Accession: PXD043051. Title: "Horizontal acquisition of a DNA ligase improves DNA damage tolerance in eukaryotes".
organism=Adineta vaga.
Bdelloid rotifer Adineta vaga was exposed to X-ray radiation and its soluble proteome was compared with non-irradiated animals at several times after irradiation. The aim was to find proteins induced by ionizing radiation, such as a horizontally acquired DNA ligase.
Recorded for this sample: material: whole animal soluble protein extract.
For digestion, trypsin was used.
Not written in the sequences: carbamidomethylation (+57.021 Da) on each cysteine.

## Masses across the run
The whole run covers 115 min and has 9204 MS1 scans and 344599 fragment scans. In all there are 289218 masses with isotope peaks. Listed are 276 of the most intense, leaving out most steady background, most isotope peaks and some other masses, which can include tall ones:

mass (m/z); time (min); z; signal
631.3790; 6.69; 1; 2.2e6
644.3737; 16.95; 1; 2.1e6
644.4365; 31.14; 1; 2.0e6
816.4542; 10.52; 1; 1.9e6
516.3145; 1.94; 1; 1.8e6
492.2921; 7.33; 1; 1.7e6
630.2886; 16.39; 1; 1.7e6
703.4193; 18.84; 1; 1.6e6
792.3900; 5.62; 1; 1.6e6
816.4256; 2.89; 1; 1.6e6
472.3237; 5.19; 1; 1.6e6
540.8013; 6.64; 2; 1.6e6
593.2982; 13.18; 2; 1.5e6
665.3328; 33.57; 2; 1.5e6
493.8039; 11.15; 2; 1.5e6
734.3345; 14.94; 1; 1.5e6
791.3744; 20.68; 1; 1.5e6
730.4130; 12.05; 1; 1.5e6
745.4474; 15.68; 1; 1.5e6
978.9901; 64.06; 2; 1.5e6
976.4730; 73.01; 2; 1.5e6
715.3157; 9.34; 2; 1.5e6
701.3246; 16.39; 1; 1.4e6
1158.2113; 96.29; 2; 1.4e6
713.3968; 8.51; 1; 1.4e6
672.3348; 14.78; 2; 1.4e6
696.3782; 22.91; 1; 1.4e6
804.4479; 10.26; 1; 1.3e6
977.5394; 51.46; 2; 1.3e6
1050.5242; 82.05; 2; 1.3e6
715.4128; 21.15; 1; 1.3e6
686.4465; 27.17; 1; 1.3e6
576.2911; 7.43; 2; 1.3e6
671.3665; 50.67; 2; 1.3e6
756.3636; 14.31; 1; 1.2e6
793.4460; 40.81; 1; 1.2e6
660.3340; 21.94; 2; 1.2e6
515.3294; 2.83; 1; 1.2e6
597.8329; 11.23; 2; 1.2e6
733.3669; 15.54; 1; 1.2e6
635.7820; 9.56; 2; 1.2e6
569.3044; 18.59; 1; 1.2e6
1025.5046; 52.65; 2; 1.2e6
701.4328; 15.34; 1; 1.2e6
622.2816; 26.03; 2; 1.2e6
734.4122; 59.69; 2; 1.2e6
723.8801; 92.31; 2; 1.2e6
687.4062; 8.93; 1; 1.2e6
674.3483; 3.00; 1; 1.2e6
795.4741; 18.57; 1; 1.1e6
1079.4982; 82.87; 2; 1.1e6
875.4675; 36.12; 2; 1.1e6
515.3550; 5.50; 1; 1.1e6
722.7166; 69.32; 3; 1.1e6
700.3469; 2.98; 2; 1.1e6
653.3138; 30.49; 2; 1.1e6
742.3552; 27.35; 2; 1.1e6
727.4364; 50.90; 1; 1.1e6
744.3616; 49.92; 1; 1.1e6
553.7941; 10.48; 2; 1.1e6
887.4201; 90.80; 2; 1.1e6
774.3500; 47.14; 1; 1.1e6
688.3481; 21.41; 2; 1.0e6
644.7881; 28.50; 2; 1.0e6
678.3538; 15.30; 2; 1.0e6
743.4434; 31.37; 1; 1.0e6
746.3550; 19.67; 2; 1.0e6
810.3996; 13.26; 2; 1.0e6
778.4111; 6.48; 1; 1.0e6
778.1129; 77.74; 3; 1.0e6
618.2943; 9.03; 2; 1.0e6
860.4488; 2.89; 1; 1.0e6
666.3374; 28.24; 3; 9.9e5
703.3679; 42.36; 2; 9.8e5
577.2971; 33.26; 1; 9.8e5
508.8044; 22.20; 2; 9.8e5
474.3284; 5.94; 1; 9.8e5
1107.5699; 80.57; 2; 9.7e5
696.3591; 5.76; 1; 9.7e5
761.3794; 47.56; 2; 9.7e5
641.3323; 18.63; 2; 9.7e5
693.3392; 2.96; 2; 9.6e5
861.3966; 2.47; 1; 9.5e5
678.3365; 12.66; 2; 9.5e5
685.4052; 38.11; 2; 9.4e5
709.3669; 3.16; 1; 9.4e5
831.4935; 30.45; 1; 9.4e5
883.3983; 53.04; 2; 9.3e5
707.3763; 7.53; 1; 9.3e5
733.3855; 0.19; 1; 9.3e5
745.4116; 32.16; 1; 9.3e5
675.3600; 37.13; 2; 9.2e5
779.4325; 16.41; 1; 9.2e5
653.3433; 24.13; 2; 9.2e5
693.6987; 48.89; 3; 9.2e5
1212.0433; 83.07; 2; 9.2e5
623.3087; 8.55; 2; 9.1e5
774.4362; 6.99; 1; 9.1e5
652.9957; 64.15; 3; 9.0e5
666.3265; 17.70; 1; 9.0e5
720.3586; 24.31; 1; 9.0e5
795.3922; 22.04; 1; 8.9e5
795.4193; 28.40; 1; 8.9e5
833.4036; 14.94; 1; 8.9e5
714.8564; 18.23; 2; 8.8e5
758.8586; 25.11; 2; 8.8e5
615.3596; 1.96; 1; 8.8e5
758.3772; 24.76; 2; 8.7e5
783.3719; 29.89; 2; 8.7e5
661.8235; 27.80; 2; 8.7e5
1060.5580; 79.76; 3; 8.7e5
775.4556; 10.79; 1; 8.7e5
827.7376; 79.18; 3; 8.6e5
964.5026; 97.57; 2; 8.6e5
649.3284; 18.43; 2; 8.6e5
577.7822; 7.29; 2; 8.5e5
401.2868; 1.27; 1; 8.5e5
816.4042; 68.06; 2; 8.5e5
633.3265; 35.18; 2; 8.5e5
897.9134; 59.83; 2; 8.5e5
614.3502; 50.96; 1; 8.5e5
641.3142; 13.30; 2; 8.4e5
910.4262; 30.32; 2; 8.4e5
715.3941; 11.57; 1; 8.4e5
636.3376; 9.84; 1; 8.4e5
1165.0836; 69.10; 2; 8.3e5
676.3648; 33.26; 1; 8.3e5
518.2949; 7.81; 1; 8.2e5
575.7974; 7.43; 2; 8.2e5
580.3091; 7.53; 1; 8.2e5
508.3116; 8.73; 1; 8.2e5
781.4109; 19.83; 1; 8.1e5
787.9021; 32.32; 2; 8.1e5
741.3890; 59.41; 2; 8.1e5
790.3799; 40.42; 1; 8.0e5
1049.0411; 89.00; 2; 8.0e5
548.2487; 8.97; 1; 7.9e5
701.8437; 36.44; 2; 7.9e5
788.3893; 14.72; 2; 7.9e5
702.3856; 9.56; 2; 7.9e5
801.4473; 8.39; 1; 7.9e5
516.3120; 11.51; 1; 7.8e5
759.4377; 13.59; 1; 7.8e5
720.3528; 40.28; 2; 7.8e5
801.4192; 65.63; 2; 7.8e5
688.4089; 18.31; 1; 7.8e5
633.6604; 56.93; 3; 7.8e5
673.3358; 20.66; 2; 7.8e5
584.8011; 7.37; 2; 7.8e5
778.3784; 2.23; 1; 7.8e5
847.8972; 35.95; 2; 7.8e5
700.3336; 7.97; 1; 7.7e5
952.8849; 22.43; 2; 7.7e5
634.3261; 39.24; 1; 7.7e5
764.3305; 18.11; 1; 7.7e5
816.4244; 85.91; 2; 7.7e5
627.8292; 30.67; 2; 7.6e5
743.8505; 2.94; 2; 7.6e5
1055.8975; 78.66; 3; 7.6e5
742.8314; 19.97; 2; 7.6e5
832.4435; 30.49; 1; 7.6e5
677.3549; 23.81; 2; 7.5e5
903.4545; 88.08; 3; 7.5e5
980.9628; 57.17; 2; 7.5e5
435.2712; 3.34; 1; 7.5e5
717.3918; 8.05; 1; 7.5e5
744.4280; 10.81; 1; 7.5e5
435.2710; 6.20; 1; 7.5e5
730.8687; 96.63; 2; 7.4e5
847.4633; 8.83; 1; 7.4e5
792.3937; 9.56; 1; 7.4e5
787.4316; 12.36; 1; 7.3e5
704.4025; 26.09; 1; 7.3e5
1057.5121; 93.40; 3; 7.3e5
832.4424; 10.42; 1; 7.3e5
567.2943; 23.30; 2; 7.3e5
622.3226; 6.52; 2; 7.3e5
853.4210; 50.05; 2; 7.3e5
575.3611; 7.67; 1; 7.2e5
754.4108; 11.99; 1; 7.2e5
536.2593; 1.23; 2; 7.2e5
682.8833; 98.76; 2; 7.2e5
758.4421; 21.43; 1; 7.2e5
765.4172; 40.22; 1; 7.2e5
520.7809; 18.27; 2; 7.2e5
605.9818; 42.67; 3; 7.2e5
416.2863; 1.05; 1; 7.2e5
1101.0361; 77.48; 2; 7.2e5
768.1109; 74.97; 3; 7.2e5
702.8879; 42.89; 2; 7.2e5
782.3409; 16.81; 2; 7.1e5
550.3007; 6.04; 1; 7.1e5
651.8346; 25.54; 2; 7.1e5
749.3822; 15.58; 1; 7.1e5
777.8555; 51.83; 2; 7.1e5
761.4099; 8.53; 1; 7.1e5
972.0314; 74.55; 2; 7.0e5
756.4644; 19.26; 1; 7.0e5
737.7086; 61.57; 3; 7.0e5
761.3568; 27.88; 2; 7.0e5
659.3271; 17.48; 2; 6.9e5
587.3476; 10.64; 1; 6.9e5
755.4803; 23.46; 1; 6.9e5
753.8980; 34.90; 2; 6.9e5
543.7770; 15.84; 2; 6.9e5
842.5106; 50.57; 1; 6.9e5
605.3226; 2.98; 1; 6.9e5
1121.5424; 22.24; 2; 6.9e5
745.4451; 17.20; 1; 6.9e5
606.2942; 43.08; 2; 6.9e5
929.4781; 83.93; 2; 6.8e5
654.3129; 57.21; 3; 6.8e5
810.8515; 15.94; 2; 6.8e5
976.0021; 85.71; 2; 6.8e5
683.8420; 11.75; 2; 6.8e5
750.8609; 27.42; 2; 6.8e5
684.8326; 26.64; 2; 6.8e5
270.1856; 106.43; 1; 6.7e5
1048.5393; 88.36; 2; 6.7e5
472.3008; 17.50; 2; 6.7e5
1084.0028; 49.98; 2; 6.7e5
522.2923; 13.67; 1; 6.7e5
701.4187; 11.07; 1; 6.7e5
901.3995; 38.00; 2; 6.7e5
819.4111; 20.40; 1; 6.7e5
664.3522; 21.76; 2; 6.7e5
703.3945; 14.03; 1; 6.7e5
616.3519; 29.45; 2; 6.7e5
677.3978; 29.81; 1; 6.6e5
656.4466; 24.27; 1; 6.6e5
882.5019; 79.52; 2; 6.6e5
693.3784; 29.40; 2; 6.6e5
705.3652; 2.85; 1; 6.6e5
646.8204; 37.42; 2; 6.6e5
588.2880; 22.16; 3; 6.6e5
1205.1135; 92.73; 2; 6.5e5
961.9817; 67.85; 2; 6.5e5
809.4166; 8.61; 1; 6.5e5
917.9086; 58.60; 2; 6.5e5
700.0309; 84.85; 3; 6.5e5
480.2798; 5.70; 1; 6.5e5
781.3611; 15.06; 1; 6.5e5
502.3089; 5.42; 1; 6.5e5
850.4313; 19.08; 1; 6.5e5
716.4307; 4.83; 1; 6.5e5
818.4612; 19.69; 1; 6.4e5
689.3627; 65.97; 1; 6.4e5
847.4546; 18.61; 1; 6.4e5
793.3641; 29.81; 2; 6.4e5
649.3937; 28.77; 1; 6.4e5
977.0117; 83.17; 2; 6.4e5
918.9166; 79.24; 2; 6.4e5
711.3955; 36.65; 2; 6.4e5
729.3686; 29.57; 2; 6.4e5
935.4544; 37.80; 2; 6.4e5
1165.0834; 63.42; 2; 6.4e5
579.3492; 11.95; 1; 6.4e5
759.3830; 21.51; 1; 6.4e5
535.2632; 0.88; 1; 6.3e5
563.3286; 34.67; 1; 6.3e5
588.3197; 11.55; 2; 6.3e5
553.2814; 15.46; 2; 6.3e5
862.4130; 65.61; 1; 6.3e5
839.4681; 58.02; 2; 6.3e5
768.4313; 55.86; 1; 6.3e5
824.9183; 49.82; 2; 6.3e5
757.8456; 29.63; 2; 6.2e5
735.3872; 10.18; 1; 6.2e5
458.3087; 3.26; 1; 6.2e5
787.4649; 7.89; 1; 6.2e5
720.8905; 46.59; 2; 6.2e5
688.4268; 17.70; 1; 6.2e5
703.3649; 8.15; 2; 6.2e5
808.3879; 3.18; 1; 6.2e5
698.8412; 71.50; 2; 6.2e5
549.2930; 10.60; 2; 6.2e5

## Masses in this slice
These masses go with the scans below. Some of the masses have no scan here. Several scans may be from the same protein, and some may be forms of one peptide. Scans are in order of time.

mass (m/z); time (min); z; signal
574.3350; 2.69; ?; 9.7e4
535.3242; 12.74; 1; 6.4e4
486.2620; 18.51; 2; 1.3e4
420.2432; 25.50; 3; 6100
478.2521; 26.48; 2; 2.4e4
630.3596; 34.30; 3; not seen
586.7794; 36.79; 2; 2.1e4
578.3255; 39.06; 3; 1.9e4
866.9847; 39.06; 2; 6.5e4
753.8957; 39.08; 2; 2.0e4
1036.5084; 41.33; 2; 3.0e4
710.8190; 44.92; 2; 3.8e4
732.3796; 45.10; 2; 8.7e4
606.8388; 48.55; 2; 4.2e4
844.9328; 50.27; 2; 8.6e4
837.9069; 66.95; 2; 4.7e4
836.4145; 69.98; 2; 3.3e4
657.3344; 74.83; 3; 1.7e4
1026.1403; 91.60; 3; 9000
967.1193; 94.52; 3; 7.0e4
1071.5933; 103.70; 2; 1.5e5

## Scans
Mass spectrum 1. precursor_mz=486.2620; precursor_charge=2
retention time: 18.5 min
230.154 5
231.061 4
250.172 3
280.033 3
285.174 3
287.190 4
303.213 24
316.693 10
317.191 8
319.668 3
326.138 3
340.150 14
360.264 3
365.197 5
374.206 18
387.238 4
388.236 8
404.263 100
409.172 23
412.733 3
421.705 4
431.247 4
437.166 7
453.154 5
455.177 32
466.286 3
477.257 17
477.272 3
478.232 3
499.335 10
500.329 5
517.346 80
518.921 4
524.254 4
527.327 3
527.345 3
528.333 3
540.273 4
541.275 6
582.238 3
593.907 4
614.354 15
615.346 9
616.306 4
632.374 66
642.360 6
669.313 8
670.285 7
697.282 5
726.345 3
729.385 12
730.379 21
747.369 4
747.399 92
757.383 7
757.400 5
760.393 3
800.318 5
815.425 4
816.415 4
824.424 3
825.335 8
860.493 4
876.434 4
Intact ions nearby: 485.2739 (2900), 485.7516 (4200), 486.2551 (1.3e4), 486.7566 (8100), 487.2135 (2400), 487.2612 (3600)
ID: [Glu->pyro-Glu]-ELDDLTKR
Posterior probability: 90%
Peak annotations:
* 231.061 = internal DD
* 250.172 = y4-H2O++
* 303.213 = y2
* 316.693 = y5++
* 340.150 = b3
* 365.197 = y6-H2O++
* 374.206 = y6++
* 387.238 = y3-NH3
* 404.263 = y3
* 437.166 = b4-H2O
* 455.177 = b4
* 477.257 = precursor-H2O++
* 499.335 = y4-H2O
* 500.329 = y4-NH3
* 517.346 = y4
* 614.354 = y5-H2O
* 615.346 = y5-NH3
* 632.374 = y5
* 669.313 = b6
* 729.385 = y6-H2O
* 730.379 = y6-NH3
* 747.399 = y6
* 860.493 = y7

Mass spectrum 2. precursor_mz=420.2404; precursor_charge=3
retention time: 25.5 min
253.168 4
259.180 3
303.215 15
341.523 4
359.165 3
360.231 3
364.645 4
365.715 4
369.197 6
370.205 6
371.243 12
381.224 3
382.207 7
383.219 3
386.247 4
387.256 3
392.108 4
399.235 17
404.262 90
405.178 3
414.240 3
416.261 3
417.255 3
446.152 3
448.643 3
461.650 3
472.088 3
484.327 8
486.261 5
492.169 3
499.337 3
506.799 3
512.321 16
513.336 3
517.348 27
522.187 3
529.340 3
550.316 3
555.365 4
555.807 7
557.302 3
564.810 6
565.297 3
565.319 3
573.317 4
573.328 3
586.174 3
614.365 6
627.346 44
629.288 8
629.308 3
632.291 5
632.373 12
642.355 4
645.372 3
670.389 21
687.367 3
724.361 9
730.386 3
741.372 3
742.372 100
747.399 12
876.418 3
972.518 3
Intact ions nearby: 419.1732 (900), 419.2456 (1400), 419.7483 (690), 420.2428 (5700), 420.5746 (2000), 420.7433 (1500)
Against scan 1, this peptide measures about 287.19 Da heavier. Shared peaks include that scan's y2, y3, y4, y5 and y6. Moved by the same mass: scan 1's b3 to 627.346 (b5 here), b4 to 742.372 (b6 here).
ID: IRELDDLTKR
Posterior probability: 99%
Peak annotations:
* 253.168 = b2-NH3
* 259.180 = y4++
* 303.215 = y2
* 371.243 = a3
* 381.224 = b3-H2O
* 382.207 = b3-NH3
* 386.247 = y3-H2O
* 399.235 = b3
* 404.262 = y3
* 414.240 = precursor-H2O+++
* 484.327 = a4
* 486.261 = y8-H2O++
* 499.337 = y4-H2O
* 512.321 = b4
* 517.348 = y4
* 564.810 = y9-NH3++
* 573.317 = y9++
* 614.365 = y5-H2O
* 627.346 = b5
* 632.373 = y5
* 724.361 = b6-H2O
* 742.372 = b6
* 747.399 = y6

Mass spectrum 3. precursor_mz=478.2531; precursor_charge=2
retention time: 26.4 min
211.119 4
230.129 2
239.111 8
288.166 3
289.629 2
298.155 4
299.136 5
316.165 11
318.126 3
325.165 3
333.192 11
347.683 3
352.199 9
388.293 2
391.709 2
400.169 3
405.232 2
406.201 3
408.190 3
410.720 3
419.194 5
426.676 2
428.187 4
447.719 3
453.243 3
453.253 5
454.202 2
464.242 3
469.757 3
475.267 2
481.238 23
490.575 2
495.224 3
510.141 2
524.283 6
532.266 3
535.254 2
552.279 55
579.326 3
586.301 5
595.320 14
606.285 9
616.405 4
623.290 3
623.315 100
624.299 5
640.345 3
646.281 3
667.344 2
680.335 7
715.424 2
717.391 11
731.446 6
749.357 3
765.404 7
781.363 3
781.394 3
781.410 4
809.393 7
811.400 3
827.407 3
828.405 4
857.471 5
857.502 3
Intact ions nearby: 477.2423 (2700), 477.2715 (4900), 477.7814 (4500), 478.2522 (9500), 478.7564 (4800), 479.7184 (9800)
ID: unknown

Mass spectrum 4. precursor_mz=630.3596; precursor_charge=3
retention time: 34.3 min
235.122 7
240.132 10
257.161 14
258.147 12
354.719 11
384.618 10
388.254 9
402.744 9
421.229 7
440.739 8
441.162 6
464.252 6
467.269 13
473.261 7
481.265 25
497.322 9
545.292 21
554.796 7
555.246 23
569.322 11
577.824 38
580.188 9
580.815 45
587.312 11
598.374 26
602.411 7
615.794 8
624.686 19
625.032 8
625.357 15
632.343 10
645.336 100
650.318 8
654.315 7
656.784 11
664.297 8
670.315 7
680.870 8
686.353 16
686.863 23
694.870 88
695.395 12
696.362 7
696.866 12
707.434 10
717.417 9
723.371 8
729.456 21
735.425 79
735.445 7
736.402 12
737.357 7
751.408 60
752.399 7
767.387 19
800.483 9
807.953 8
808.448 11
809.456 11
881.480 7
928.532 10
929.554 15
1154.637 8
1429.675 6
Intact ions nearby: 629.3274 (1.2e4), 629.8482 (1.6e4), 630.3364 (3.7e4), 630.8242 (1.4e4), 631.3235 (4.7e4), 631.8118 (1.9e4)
ID: RLINTHPEQAEVIIQK
Posterior probability: 99%
Peak annotations:
* 257.161 = y2-H2O
* 258.147 = y2-NH3
* 388.254 = y3
* 481.265 = b8++
* 497.322 = b4
* 545.292 = b9++
* 569.322 = y10-NH3++
* 577.824 = y10++
* 580.815 = b10++
* 598.374 = b5
* 624.686 = precursor-NH3+++
* 645.336 = b11++
* 686.353 = b12-NH3++
* 694.870 = b12++
* 696.866 = y12++
* 707.434 = a6
* 717.417 = b6-H2O
* 729.456 = y6
* 735.425 = b6
* 751.408 = b13++
* 800.483 = y7
* 807.953 = b14++
* 808.448 = b14++ iso1
* 928.532 = y8
* 1154.637 = y10

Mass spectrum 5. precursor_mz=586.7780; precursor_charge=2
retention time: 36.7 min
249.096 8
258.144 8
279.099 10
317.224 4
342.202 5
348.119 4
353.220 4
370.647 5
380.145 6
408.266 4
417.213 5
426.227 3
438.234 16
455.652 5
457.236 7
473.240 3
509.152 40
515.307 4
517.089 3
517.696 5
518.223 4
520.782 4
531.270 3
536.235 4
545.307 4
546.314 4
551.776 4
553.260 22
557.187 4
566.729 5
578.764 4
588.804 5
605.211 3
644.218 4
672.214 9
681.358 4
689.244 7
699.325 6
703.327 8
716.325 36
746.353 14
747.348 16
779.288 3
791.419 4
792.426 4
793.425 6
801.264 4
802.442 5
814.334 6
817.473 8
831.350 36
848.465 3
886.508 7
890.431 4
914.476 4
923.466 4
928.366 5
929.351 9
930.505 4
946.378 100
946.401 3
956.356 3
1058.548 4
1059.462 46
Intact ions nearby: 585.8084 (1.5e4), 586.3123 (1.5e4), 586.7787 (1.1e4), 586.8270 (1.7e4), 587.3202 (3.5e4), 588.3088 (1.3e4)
ID: LLDDYDYQK
Posterior probability: 99%
Peak annotations:
* 258.144 = y2-NH3
* 279.099 = internal DY
* 342.202 = b3
* 438.234 = y3
* 509.152 = internal DDYD
* 536.235 = y4-NH3
* 553.260 = y4
* 557.187 = internal DYDY
* 716.325 = y5
* 831.350 = y6
* 928.366 = y7-H2O
* 929.351 = y7-NH3
* 946.378 = y7
* 1059.462 = y8

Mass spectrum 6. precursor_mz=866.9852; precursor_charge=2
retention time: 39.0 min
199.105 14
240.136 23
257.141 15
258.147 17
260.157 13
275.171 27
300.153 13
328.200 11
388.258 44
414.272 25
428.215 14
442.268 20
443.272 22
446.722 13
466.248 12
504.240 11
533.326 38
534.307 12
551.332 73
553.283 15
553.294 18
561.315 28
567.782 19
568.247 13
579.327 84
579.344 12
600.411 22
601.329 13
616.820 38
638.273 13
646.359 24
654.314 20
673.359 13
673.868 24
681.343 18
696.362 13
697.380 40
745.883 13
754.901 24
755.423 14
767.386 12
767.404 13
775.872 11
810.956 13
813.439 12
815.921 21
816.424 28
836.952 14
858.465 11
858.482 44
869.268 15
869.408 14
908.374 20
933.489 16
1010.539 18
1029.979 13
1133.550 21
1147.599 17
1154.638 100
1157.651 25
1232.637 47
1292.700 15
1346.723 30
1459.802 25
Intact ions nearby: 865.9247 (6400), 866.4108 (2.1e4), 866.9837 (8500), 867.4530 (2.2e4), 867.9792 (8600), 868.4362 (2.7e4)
Relative to scan 4, the neutral mass is about 156.10 Da lighter. Shared peaks include that scan's y3 and y10. Moved by the same mass, divided by the ion's charge: that scan's b5 to 442.268 (b4 here), b6 to 579.327 (b5 here), b12++ to 616.820 (b11++ here), b13++ to 673.359 (b12++ here).
ID: LINTHPEQAEVIIQK
Posterior probability: 99%
Peak annotations:
* 258.147 = y2-NH3
* 275.171 = y2
* 388.258 = y3
* 414.272 = a4
* 428.215 = internal QAEV
* 442.268 = b4
* 551.332 = a5
* 561.315 = b5-H2O
* 579.327 = b5
* 600.411 = y5
* 616.820 = b11++
* 646.359 = y11++
* 654.314 = internal PEQAEV
* 673.359 = b12++
* 858.465 = precursor-NH3++
* 933.489 = b8
* 1133.550 = b10
* 1154.638 = y10
* 1232.637 = b11

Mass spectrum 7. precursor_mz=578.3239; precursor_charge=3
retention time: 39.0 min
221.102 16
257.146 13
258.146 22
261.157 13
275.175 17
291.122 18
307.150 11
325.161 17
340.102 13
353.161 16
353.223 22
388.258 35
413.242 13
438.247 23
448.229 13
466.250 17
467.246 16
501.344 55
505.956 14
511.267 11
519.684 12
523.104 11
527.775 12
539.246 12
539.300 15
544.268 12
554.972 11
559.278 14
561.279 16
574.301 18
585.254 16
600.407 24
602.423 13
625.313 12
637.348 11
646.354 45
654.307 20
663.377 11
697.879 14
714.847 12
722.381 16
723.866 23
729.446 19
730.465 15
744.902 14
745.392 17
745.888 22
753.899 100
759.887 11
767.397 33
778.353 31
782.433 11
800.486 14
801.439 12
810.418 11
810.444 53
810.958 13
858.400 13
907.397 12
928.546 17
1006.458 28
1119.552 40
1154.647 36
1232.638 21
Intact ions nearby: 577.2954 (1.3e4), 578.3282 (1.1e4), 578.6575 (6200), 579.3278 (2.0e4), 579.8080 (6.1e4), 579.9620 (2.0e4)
Same neutral mass as scan 6, at another charge and at about the same time. The peaks in common include that scan's b11, y2, y3, y5, y10 and y11++.
ID: LINTHPEQAEVIIQK
Posterior probability: 99%
Peak annotations:
* 258.146 = y2-NH3
* 275.175 = y2
* 353.161 = internal NTH
* 388.258 = y3
* 413.242 = internal AEVI
* 467.246 = b8++
* 501.344 = y4
* 600.407 = y5
* 637.348 = y11-H2O++
* 646.354 = y11++
* 654.307 = internal PEQAEV
* 729.446 = y6
* 744.902 = y13-H2O++
* 745.392 = y13-NH3++
* 745.888 = y13-NH3++ iso1
* 753.899 = y13++
* 800.486 = y7
* 801.439 = y14-H2O++
* 810.444 = y14++
* 928.546 = y8
* 1154.647 = y10
* 1232.638 = b11

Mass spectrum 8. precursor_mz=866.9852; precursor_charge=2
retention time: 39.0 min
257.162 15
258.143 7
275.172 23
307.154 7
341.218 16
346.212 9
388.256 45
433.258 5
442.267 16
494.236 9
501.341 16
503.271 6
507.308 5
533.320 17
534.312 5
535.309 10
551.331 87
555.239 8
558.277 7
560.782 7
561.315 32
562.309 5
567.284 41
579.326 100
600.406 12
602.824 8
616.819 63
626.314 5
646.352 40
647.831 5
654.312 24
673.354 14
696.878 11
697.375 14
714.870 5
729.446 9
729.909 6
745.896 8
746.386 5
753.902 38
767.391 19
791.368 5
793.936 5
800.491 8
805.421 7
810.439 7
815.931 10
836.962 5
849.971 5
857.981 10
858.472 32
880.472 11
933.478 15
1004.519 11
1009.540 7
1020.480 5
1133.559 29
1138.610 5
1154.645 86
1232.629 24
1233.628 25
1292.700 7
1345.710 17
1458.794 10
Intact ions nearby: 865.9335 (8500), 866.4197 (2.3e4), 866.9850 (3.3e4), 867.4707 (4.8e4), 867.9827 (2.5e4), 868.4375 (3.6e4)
The same precursor as scan 6 and at about the same time. Recurring here: that scan's b11, b11++, b12++, y2, y3, y5, y10 and y11++.
ID: LINTHPEQAEVIIQK
Posterior probability: 99%
Peak annotations:
* 257.162 = y2-H2O
* 258.143 = y2-NH3
* 275.172 = y2
* 341.218 = b3
* 388.256 = y3
* 442.267 = b4
* 501.341 = y4
* 551.331 = a5
* 555.239 = internal PEQAE
* 558.277 = b10-H2O++
* 561.315 = b5-H2O
* 567.284 = b10++
* 579.326 = b5
* 600.406 = y5
* 616.819 = b11++
* 646.352 = y11++
* 654.312 = internal PEQAEV
* 673.354 = b12++
* 696.878 = y12++
* 697.375 = y12++ iso1
* 729.446 = y6
* 729.909 = b13++
* 753.902 = y13++
* 793.936 = b14++
* 800.491 = y7
* 805.421 = b7
* 810.439 = y14++
* 857.981 = precursor-H2O++
* 858.472 = precursor-NH3++
* 933.478 = b8
* 1004.519 = b9
* 1133.559 = b10
* 1154.645 = y10
* 1232.629 = b11
* 1233.628 = b11 iso1
* 1345.710 = b12
* 1458.794 = b13

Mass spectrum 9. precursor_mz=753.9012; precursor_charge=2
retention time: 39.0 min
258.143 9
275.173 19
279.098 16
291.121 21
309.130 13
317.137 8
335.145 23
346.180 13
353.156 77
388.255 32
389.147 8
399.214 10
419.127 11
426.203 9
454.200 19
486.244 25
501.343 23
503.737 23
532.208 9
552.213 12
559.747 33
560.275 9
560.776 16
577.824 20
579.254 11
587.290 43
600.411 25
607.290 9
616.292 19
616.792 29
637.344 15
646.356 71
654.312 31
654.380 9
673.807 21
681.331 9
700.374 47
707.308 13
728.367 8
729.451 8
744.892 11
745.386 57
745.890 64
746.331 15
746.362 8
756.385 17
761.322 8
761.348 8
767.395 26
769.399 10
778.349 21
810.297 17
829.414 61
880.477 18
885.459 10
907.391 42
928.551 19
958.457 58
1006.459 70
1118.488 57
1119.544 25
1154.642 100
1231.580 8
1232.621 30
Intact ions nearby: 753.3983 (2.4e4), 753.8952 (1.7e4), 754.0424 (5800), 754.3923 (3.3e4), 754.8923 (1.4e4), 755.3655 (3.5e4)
Against scan 7, the neutral mass is about 226.16 Da lighter. Recurring here: scan 7's y2, y3, y4, y5, y6, y8, y10 and y11++. Moved by the same mass: scan 7's b11 to 1006.459 (b9 here).
ID: NTHPEQAEVIIQK
Posterior probability: 99%
Peak annotations:
* 258.143 = y2-NH3
* 275.173 = y2
* 335.145 = b3-H2O
* 353.156 = b3
* 388.255 = y3
* 454.200 = b8++
* 501.343 = y4
* 503.737 = b9++
* 560.275 = b10++
* 577.824 = y10++
* 579.254 = b5
* 600.411 = y5
* 637.344 = y11-H2O++
* 646.356 = y11++
* 654.312 = internal PEQAEV
* 707.308 = b6
* 729.451 = y6
* 744.892 = precursor-H2O++
* 745.386 = precursor-NH3++
* 745.890 = precursor-NH3++ iso1
* 761.322 = b7-NH3
* 778.349 = b7
* 907.391 = b8
* 928.551 = y8
* 1006.459 = b9
* 1119.544 = b10
* 1154.642 = y10
* 1232.621 = b11

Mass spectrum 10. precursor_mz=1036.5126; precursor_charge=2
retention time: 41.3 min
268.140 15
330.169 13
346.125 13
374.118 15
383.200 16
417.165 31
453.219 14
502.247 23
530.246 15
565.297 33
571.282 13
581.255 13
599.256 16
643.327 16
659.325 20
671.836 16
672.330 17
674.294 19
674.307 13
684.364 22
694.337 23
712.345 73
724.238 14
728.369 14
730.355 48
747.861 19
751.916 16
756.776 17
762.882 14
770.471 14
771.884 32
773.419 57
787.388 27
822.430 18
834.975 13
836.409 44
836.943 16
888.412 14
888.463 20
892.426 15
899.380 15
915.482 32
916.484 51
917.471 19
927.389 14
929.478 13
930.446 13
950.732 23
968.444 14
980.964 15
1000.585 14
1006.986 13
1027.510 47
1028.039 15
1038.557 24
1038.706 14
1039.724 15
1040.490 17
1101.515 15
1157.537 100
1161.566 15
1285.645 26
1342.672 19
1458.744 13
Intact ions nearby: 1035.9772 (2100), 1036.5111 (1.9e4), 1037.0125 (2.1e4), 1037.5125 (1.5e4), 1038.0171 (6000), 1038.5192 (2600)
ID: IASEESLGKGPDDVEELQR
Posterior probability: 90%
Peak annotations:
* 330.169 = internal ESL
* 346.125 = internal SEE
* 383.200 = b4-H2O
* 417.165 = internal ASEE
* 530.246 = b5
* 643.327 = y11++
* 671.836 = y12++
* 712.345 = b7-H2O
* 728.369 = y13++
* 730.355 = b7
* 762.882 = y14-H2O++
* 771.884 = y14++
* 773.419 = y6
* 787.388 = b8
* 836.409 = y15++
* 892.426 = y16-NH3++
* 915.482 = b9
* 1027.510 = precursor-H2O++
* 1157.537 = y10
* 1285.645 = y11
* 1342.672 = y12

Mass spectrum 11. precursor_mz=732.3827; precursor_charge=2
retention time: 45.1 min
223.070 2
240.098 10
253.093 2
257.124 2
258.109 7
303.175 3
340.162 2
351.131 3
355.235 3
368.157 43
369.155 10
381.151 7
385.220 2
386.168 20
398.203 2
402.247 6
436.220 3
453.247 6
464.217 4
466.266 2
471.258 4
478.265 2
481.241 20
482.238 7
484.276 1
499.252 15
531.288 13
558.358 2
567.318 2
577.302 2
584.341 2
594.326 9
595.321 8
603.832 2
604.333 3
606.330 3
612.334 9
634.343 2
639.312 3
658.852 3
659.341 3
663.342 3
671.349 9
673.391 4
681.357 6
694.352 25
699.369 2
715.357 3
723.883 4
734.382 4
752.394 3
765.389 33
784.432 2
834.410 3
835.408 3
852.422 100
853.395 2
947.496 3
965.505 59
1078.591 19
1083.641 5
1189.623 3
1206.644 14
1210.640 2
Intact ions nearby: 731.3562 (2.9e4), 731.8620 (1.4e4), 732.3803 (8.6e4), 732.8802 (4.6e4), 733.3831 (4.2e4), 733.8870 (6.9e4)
ID: EQQLLSAYEVQR
Posterior probability: 99%
Peak annotations:
* 240.098 = b2-H2O
* 257.124 = internal QQ
* 258.109 = b2
* 303.175 = y2
* 355.235 = internal QLL
* 368.157 = b3-H2O
* 385.220 = y3-NH3
* 386.168 = b3
* 402.247 = y3
* 471.258 = a4
* 481.241 = b4-H2O
* 499.252 = b4
* 531.288 = y4
* 584.341 = a5
* 594.326 = b5-H2O
* 595.321 = y10-NH3++
* 603.832 = y10++
* 612.334 = b5
* 658.852 = y11-H2O++
* 659.341 = y11-NH3++
* 681.357 = b6-H2O
* 694.352 = y5
* 699.369 = b6
* 752.394 = b7-H2O
* 765.389 = y6
* 834.410 = y7-H2O
* 835.408 = y7-H2O iso1
* 852.422 = y7
* 947.496 = y8-H2O
* 965.505 = y8
* 1078.591 = y9
* 1189.623 = y10-NH3
* 1206.644 = y10

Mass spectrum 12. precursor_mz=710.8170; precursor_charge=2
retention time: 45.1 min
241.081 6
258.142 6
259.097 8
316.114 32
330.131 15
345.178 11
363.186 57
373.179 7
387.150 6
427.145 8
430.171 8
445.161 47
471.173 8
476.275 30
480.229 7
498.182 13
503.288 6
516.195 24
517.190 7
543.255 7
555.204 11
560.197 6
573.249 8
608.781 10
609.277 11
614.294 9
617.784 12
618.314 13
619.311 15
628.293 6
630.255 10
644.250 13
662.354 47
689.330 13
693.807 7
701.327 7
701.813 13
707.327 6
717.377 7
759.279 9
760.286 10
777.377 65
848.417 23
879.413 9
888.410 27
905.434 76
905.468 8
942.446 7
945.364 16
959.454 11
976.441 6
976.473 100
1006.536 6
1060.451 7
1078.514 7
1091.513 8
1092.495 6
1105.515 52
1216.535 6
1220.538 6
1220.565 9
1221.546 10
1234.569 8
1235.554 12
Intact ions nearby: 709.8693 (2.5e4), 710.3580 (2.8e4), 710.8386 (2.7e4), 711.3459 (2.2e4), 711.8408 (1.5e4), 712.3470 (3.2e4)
ID: DAEEAQDWISEK
Posterior probability: 99%
Peak annotations:
* 258.142 = y2-H2O
* 316.114 = b3
* 330.131 = internal AEE
* 345.178 = y3-H2O
* 363.186 = y3
* 427.145 = b4-H2O
* 430.171 = internal QDW
* 445.161 = b4
* 476.275 = y4
* 480.229 = y8-NH3++
* 498.182 = b5-H2O
* 516.195 = b5
* 543.255 = internal QDWI
* 608.781 = y10-H2O++
* 609.277 = y10-NH3++
* 617.784 = y10++
* 644.250 = b6
* 662.354 = y5
* 701.813 = precursor-H2O++
* 759.279 = b7
* 777.377 = y6
* 888.410 = y7-NH3
* 905.434 = y7
* 945.364 = b8
* 959.454 = y8-NH3
* 976.473 = y8
* 1105.515 = y9
* 1216.535 = y10-H2O
* 1234.569 = y10

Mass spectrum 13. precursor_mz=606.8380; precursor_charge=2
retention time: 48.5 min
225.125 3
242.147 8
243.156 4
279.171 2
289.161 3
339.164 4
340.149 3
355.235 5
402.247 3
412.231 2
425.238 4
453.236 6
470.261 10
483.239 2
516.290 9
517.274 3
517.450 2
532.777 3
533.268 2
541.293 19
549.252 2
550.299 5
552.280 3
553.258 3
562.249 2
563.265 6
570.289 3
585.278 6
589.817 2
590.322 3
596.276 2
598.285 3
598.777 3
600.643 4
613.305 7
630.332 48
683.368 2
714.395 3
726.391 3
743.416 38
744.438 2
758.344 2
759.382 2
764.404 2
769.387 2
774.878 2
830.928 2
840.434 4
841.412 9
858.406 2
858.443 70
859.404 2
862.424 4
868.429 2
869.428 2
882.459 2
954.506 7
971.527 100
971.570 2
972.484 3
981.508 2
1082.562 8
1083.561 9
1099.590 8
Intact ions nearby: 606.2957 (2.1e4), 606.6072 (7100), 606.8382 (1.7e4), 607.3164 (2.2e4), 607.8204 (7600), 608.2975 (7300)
ID: IQIDINNLNR
Posterior probability: 99%
Peak annotations:
* 225.125 = b2-NH3
* 242.147 = b2
* 289.161 = y2
* 355.235 = b3
* 402.247 = y3
* 453.236 = b4-NH3
* 470.261 = b4
* 516.290 = y4
* 541.293 = y9-H2O++
* 550.299 = y9++
* 613.305 = y5-NH3
* 630.332 = y5
* 726.391 = y6-NH3
* 743.416 = y6
* 840.434 = y7-H2O
* 841.412 = y7-NH3
* 858.443 = y7
* 954.506 = y8-NH3
* 971.527 = y8
* 1082.562 = y9-NH3
* 1083.561 = y9-NH3 iso1
* 1099.590 = y9

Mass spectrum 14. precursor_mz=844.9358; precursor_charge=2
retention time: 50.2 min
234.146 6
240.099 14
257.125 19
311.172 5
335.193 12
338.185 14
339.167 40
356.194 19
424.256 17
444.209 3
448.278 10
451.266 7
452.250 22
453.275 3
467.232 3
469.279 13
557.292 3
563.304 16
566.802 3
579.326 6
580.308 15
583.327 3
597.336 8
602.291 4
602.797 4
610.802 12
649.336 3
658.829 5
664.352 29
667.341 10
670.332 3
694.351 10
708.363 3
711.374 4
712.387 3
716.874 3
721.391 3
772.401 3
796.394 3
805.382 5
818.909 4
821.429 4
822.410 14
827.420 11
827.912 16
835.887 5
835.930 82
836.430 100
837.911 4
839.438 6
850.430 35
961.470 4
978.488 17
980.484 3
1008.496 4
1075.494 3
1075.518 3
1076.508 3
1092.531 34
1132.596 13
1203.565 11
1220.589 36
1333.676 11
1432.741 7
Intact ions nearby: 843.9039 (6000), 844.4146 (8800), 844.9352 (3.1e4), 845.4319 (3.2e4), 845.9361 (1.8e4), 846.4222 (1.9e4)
ID: QQVIQNQWTDLTSK
Posterior probability: 99%
Peak annotations:
* 234.146 = y2
* 240.099 = b2-NH3
* 257.125 = b2
* 335.193 = y3
* 338.185 = b3-H2O
* 339.167 = b3-NH3
* 356.194 = b3
* 448.278 = y4
* 451.266 = b4-H2O
* 452.250 = b4-NH3
* 469.279 = b4
* 563.304 = y5
* 579.326 = b5-H2O
* 580.308 = b5-NH3
* 597.336 = b5
* 602.291 = y10-NH3++
* 602.797 = y10-NH3++ iso1
* 610.802 = y10++
* 658.829 = y11-NH3++
* 664.352 = y6
* 667.341 = y11++
* 694.351 = b6-NH3
* 708.363 = y12-NH3++
* 711.374 = b6
* 716.874 = y12++
* 821.429 = b7-H2O
* 822.410 = b7-NH3
* 835.930 = precursor-H2O++
* 836.430 = precursor-NH3++
* 839.438 = b7
* 850.430 = y7
* 961.470 = y8-NH3
* 978.488 = y8
* 1008.496 = b8-NH3
* 1092.531 = y9
* 1203.565 = y10-NH3
* 1220.589 = y10
* 1333.676 = y11
* 1432.741 = y12

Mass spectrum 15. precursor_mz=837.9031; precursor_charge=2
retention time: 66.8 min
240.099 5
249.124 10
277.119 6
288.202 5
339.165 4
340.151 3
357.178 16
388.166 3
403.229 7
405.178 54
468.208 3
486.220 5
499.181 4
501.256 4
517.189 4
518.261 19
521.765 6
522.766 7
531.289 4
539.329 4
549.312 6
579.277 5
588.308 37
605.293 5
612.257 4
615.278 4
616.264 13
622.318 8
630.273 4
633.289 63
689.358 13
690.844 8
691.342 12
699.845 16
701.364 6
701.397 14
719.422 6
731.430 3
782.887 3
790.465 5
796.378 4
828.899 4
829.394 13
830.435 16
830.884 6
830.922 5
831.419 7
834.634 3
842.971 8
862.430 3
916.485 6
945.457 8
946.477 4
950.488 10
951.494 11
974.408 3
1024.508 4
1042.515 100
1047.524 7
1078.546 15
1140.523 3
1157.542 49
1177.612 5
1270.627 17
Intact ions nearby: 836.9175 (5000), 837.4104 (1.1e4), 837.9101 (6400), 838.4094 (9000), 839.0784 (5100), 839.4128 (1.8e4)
ID: FEQLDPDELGQDLR
Posterior probability: 99%
Peak annotations:
* 249.124 = a2
* 277.119 = b2
* 288.202 = y2
* 357.178 = internal QLD
* 403.229 = y3
* 405.178 = b3
* 486.220 = internal EQLD
* 518.261 = b4
* 521.765 = y9++
* 531.289 = y4
* 579.277 = y10++
* 588.308 = y5
* 605.293 = a5
* 615.278 = b5-H2O
* 616.264 = b5-NH3
* 633.289 = b5
* 690.844 = y12-H2O++
* 691.342 = y12-NH3++
* 699.845 = y12++
* 701.397 = y6
* 828.899 = precursor-H2O++
* 829.394 = precursor-NH3++
* 830.435 = y7
* 945.457 = y8
* 974.408 = b8
* 1024.508 = y9-H2O
* 1042.515 = y9
* 1140.523 = y10-NH3
* 1157.542 = y10
* 1270.627 = y11

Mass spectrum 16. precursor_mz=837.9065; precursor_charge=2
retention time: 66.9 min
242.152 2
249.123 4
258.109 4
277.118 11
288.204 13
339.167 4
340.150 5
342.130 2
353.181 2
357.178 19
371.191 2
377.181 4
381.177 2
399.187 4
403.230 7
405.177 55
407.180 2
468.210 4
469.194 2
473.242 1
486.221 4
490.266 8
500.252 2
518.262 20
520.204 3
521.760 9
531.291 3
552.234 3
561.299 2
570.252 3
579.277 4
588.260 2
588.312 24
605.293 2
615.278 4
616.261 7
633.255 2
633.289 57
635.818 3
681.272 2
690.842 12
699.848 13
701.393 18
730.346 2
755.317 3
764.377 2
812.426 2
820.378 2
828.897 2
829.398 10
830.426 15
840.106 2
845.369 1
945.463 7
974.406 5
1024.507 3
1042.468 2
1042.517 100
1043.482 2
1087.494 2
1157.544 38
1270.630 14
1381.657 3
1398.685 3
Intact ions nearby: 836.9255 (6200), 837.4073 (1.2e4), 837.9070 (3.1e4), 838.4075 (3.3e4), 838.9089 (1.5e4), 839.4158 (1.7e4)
The same precursor as scan 15 and at about the same time. Recurring here: that scan's y6, y8, y9, y9++, y10, y10++, y11 and y12++.
ID: FEQLDPDELGQDLR
Posterior probability: 99%
Peak annotations:
* 242.152 = internal QL
* 249.123 = a2
* 258.109 = internal EQ
* 277.118 = b2
* 288.204 = y2
* 342.130 = internal PDE
* 353.181 = internal EQL-H2O
* 357.178 = internal QLD
* 371.191 = internal EQL
* 377.181 = a3
* 403.230 = y3
* 405.177 = b3
* 473.242 = y8++
* 486.221 = internal EQLD
* 490.266 = a4
* 500.252 = b4-H2O
* 518.262 = b4
* 521.760 = y9++
* 531.291 = y4
* 579.277 = y10++
* 588.312 = y5
* 605.293 = a5
* 615.278 = b5-H2O
* 616.261 = b5-NH3
* 633.289 = b5
* 635.818 = y11++
* 690.842 = y12-H2O++
* 699.848 = y12++
* 701.393 = y6
* 730.346 = b6
* 764.377 = y13++
* 812.426 = y7-H2O
* 828.897 = precursor-H2O++
* 829.398 = precursor-NH3++
* 845.369 = b7
* 945.463 = y8
* 974.406 = b8
* 1024.507 = y9-H2O
* 1042.517 = y9
* 1087.494 = b9
* 1157.544 = y10
* 1270.630 = y11
* 1381.657 = y12-NH3
* 1398.685 = y12

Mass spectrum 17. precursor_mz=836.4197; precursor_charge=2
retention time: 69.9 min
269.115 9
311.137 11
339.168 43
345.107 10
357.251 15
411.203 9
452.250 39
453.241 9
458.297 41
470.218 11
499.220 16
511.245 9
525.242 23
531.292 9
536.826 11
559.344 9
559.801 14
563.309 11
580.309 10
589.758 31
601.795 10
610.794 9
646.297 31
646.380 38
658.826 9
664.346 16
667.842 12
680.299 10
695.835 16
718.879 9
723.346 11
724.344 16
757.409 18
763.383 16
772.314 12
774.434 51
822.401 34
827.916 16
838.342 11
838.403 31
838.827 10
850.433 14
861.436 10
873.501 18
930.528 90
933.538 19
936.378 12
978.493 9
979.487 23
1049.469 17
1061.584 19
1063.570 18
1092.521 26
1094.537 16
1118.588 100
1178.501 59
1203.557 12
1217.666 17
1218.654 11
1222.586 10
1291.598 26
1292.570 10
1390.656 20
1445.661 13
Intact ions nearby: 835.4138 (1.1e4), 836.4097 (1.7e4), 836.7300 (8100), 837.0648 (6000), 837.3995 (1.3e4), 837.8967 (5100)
Relative to scan 14, this peptide measures about 17.03 Da lighter. Shared peaks include scan 14's y5, y6, y7, y8, y9 and y10++. Shifted by that mass: that scan's b3 to 339.168, b4 to 452.250, b5 to 580.309, b7 to 822.401.
ID: [Gln->pyro-Glu]-QQVIQNQWTDLTSK
Posterior probability: 99%
Peak annotations:
* 339.168 = b3
* 452.250 = b4
* 563.309 = y5
* 580.309 = b5
* 601.795 = y10-H2O++
* 610.794 = y10++
* 658.826 = y11-NH3++
* 664.346 = y6
* 822.401 = b7
* 827.916 = precursor-NH3++
* 850.433 = y7
* 978.493 = y8
* 1092.521 = y9
* 1203.557 = y10-NH3

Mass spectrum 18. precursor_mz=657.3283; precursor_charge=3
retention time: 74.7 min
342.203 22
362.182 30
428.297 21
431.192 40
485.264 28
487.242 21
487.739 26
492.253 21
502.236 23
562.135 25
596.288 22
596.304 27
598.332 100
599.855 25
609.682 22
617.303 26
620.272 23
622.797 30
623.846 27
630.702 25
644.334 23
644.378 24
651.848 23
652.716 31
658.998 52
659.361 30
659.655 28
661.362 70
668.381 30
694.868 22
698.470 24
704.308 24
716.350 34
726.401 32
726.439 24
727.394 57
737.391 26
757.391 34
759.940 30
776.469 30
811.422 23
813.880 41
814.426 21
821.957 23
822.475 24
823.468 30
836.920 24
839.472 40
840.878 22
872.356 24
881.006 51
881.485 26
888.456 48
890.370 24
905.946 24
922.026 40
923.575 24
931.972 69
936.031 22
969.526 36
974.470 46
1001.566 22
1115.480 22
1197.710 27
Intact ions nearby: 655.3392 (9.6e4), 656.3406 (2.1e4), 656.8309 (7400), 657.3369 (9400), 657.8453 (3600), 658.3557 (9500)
ID: QDKLDECLELQLFYR
Posterior probability: 90%
Peak annotations:
* 485.264 = b4
* 598.332 = y4
* 622.797 = b10++
* 726.401 = y5
* 839.472 = y6
* 872.356 = b7-NH3

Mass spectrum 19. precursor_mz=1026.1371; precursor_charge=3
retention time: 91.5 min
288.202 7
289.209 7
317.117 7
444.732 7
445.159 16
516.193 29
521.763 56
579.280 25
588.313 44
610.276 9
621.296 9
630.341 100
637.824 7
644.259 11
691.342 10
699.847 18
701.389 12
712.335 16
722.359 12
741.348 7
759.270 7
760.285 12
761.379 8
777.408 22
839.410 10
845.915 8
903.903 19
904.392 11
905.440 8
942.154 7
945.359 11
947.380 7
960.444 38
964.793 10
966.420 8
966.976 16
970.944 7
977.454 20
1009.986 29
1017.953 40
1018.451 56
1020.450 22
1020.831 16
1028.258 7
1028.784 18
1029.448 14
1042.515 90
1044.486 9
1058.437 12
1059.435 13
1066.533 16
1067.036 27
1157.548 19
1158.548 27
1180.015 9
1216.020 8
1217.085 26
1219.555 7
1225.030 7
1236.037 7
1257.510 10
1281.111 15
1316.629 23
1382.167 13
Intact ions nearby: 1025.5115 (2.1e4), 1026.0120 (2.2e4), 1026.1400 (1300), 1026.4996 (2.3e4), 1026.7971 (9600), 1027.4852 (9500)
Relative to scan 16, the neutral mass is about 1401.59 Da heavier. Shared peaks include scan 16's y2, y5, y6, y9, y9++, y10, y10++ and y12++.
ID: DAEEAQDWISEKFEQLDPDELGQDLR
Posterior probability: 99%
Peak annotations:
* 288.202 = y2
* 445.159 = b4
* 516.193 = b5
* 521.763 = y9++
* 579.280 = y10++
* 588.313 = y5
* 644.259 = b6
* 691.342 = y12-NH3++
* 699.847 = y12++
* 701.389 = y6
* 759.270 = b7
* 903.903 = b15++
* 945.359 = b8
* 960.444 = b16++
* 1009.986 = y17++
* 1017.953 = b17++
* 1018.451 = b17++ iso1
* 1020.450 = precursor-NH3+++
* 1042.515 = y9
* 1058.437 = b9
* 1059.435 = b9 iso1
* 1066.533 = y18++
* 1067.036 = y18++ iso1
* 1157.548 = y10
* 1158.548 = y10 iso1
* 1180.015 = b20-NH3++
* 1217.085 = y20++
* 1236.037 = b21-H2O++
* 1257.510 = b11-NH3
* 1281.111 = y21++
* 1316.629 = y22++

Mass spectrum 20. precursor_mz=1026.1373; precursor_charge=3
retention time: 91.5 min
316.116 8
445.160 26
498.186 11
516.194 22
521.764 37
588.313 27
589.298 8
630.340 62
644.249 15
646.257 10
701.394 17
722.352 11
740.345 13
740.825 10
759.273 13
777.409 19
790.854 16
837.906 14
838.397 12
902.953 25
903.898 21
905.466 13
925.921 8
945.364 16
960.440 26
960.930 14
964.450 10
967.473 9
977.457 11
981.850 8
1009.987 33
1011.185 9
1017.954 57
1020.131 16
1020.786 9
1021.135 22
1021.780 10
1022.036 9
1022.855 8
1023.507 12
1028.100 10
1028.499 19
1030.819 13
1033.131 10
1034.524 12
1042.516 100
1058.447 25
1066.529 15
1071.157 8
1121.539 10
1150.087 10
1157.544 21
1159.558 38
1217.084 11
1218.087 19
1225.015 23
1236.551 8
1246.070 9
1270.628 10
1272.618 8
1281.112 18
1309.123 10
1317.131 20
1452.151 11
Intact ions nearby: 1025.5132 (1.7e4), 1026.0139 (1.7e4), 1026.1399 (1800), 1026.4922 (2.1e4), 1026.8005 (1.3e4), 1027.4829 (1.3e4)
Same precursor as scan 19 and at about the same time. Recurring here: scan 19's y6, y9, y9++, y10, y17++, y18++, y20++ and y21++.
ID: DAEEAQDWISEKFEQLDPDELGQDLR
Posterior probability: 99%
Peak annotations:
* 316.116 = b3
* 445.160 = b4
* 498.186 = b5-H2O
* 516.194 = b5
* 521.764 = y9++
* 588.313 = y5
* 644.249 = b6
* 701.394 = y6
* 759.273 = b7
* 837.906 = y14++
* 903.898 = b15++
* 945.364 = b8
* 960.440 = b16++
* 1009.987 = y17++
* 1017.954 = b17++
* 1020.131 = precursor-H2O+++
* 1042.516 = y9
* 1058.447 = b9
* 1066.529 = y18++
* 1157.544 = y10
* 1159.558 = y19++
* 1217.084 = y20++
* 1236.551 = b21-NH3++
* 1270.628 = y11
* 1272.618 = y21-NH3++
* 1281.112 = y21++
Likely also present: YGMLGSIDSNTGDSSLGWDTDQFPMNLR, charge 3, m/z 1026.46; its peaks: y5 630.340, b7 722.352, y6 777.409, y7 905.466, y9 1121.539

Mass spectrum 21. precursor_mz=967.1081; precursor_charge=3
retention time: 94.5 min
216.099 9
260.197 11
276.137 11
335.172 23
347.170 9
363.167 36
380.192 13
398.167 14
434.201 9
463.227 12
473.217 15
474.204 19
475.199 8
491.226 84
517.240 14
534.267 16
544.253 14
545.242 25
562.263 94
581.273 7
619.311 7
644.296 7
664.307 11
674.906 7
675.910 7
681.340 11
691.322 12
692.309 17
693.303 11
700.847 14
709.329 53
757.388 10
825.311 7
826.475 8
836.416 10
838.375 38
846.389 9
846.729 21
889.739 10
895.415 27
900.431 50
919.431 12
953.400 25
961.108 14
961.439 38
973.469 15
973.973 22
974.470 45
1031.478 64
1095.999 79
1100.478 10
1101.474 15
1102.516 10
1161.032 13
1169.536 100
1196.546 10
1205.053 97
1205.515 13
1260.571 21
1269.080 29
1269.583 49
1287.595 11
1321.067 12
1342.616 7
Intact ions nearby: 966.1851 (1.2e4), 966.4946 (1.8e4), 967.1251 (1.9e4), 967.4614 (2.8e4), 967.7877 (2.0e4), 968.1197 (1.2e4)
ID: no confident match

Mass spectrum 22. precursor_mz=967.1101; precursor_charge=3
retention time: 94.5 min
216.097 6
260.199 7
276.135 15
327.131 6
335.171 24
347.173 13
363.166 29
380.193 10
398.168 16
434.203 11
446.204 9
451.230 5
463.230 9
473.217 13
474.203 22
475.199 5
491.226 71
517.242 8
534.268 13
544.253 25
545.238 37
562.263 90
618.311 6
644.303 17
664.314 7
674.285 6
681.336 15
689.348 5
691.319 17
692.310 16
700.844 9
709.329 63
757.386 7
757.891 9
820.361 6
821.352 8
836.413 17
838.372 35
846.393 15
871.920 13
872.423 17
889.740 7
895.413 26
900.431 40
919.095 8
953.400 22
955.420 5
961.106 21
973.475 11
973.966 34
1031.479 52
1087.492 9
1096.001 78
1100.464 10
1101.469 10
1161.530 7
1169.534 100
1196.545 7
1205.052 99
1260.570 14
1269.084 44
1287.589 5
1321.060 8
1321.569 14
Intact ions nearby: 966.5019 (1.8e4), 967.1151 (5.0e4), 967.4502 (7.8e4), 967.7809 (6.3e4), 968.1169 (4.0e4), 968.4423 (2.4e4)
ID: no reliable match

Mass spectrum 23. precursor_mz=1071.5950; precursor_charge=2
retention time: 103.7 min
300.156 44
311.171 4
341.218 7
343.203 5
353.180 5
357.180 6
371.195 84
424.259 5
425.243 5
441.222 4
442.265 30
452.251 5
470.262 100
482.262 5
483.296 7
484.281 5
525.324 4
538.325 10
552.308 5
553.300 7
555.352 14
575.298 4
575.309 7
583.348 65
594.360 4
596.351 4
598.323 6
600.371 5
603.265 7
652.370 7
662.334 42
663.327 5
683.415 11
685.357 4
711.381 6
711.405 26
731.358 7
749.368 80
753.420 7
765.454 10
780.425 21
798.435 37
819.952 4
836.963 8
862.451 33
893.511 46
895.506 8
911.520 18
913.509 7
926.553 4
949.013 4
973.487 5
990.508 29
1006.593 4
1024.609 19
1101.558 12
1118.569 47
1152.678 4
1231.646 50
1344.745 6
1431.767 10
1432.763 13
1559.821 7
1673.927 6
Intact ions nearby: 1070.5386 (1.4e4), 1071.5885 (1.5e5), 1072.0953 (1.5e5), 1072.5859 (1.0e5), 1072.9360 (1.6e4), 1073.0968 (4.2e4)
ID: DLAAVIQSIIQQISSDELAK
Posterior probability: 99%
Peak annotations:
* 300.156 = b3
* 341.218 = internal VIQ
* 353.180 = b4-H2O
* 371.195 = b4
* 442.265 = y4-H2O
* 452.251 = b5-H2O
* 470.262 = b5
* 483.296 = internal IIQQ
* 555.352 = a6
* 575.298 = y5
* 583.348 = b6
* 662.334 = y6
* 711.405 = b7
* 731.358 = y7-H2O
* 749.368 = y7
* 780.425 = y14++
* 798.435 = b8
* 836.963 = y15++
* 862.451 = y8
* 893.511 = b9-H2O
* 911.520 = b9
* 913.509 = y17-NH3++
* 949.013 = y18-NH3++
* 973.487 = y9-NH3
* 990.508 = y9
* 1006.593 = b10-H2O
* 1024.609 = b10
* 1101.558 = y10-NH3
* 1118.569 = y10
* 1152.678 = b11
* 1231.646 = y11
* 1344.745 = y12
* 1431.767 = y13
* 1432.763 = y13 iso1
* 1559.821 = y14

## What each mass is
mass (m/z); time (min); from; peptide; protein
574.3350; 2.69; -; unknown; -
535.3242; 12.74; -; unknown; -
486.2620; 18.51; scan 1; [Glu->pyro-Glu]-ELDDLTKR; Spectrin alpha chain (A0A813WB21)
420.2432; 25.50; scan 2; IRELDDLTKR; Spectrin alpha chain (A0A813WB21)
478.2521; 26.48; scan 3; unknown; -
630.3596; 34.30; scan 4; RLINTHPEQAEVIIQK; Spectrin alpha chain (A0A813WB21)
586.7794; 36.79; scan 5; LLDDYDYQK; Spectrin alpha chain (A0A813WB21)
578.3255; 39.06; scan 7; LINTHPEQAEVIIQK; Spectrin alpha chain (A0A813WB21)
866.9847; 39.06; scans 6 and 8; LINTHPEQAEVIIQK; Spectrin alpha chain (A0A813WB21)
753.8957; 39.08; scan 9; NTHPEQAEVIIQK; Spectrin alpha chain (A0A813WB21)
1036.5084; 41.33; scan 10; IASEESLGKGPDDVEELQR; Spectrin alpha chain (A0A813WB21)
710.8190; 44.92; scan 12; DAEEAQDWISEK; Spectrin alpha chain (A0A813WB21)
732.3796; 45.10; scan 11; EQQLLSAYEVQR; Spectrin alpha chain (A0A813WB21)
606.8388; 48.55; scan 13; IQIDINNLNR; Spectrin alpha chain (A0A813WB21)
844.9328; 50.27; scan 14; QQVIQNQWTDLTSK; Spectrin alpha chain (A0A813WB21)
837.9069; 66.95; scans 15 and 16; FEQLDPDELGQDLR; Spectrin alpha chain (A0A813WB21)
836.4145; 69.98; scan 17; [Gln->pyro-Glu]-QQVIQNQWTDLTSK; Spectrin alpha chain (A0A813WB21)
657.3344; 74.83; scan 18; QDKLDECLELQLFYR; Spectrin alpha chain (A0A813WB21)
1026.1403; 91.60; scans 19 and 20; DAEEAQDWISEKFEQLDPDELGQDLR; Spectrin alpha chain (A0A813WB21)
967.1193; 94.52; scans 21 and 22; unknown; -
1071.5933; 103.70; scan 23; DLAAVIQSIIQQISSDELAK; Spectrin alpha chain (A0A813WB21)

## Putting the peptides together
- Scans 1, 2, 4, 5, 6, 7, 8, 9, 10, 11, 12, 13, 14, 15, 16, 17, 18, 19, 20 and 23: 15 peptides of Spectrin alpha chain (EDS130_LOCUS7387, A0A813WB21, Adineta ricciae). These scans cover residues 1003-1021, 1059-1068, 1081-1092, 1096-1121, 1144-1182, 1190-1198, 1205-1224 and 1293-1307 of its 2350 residues.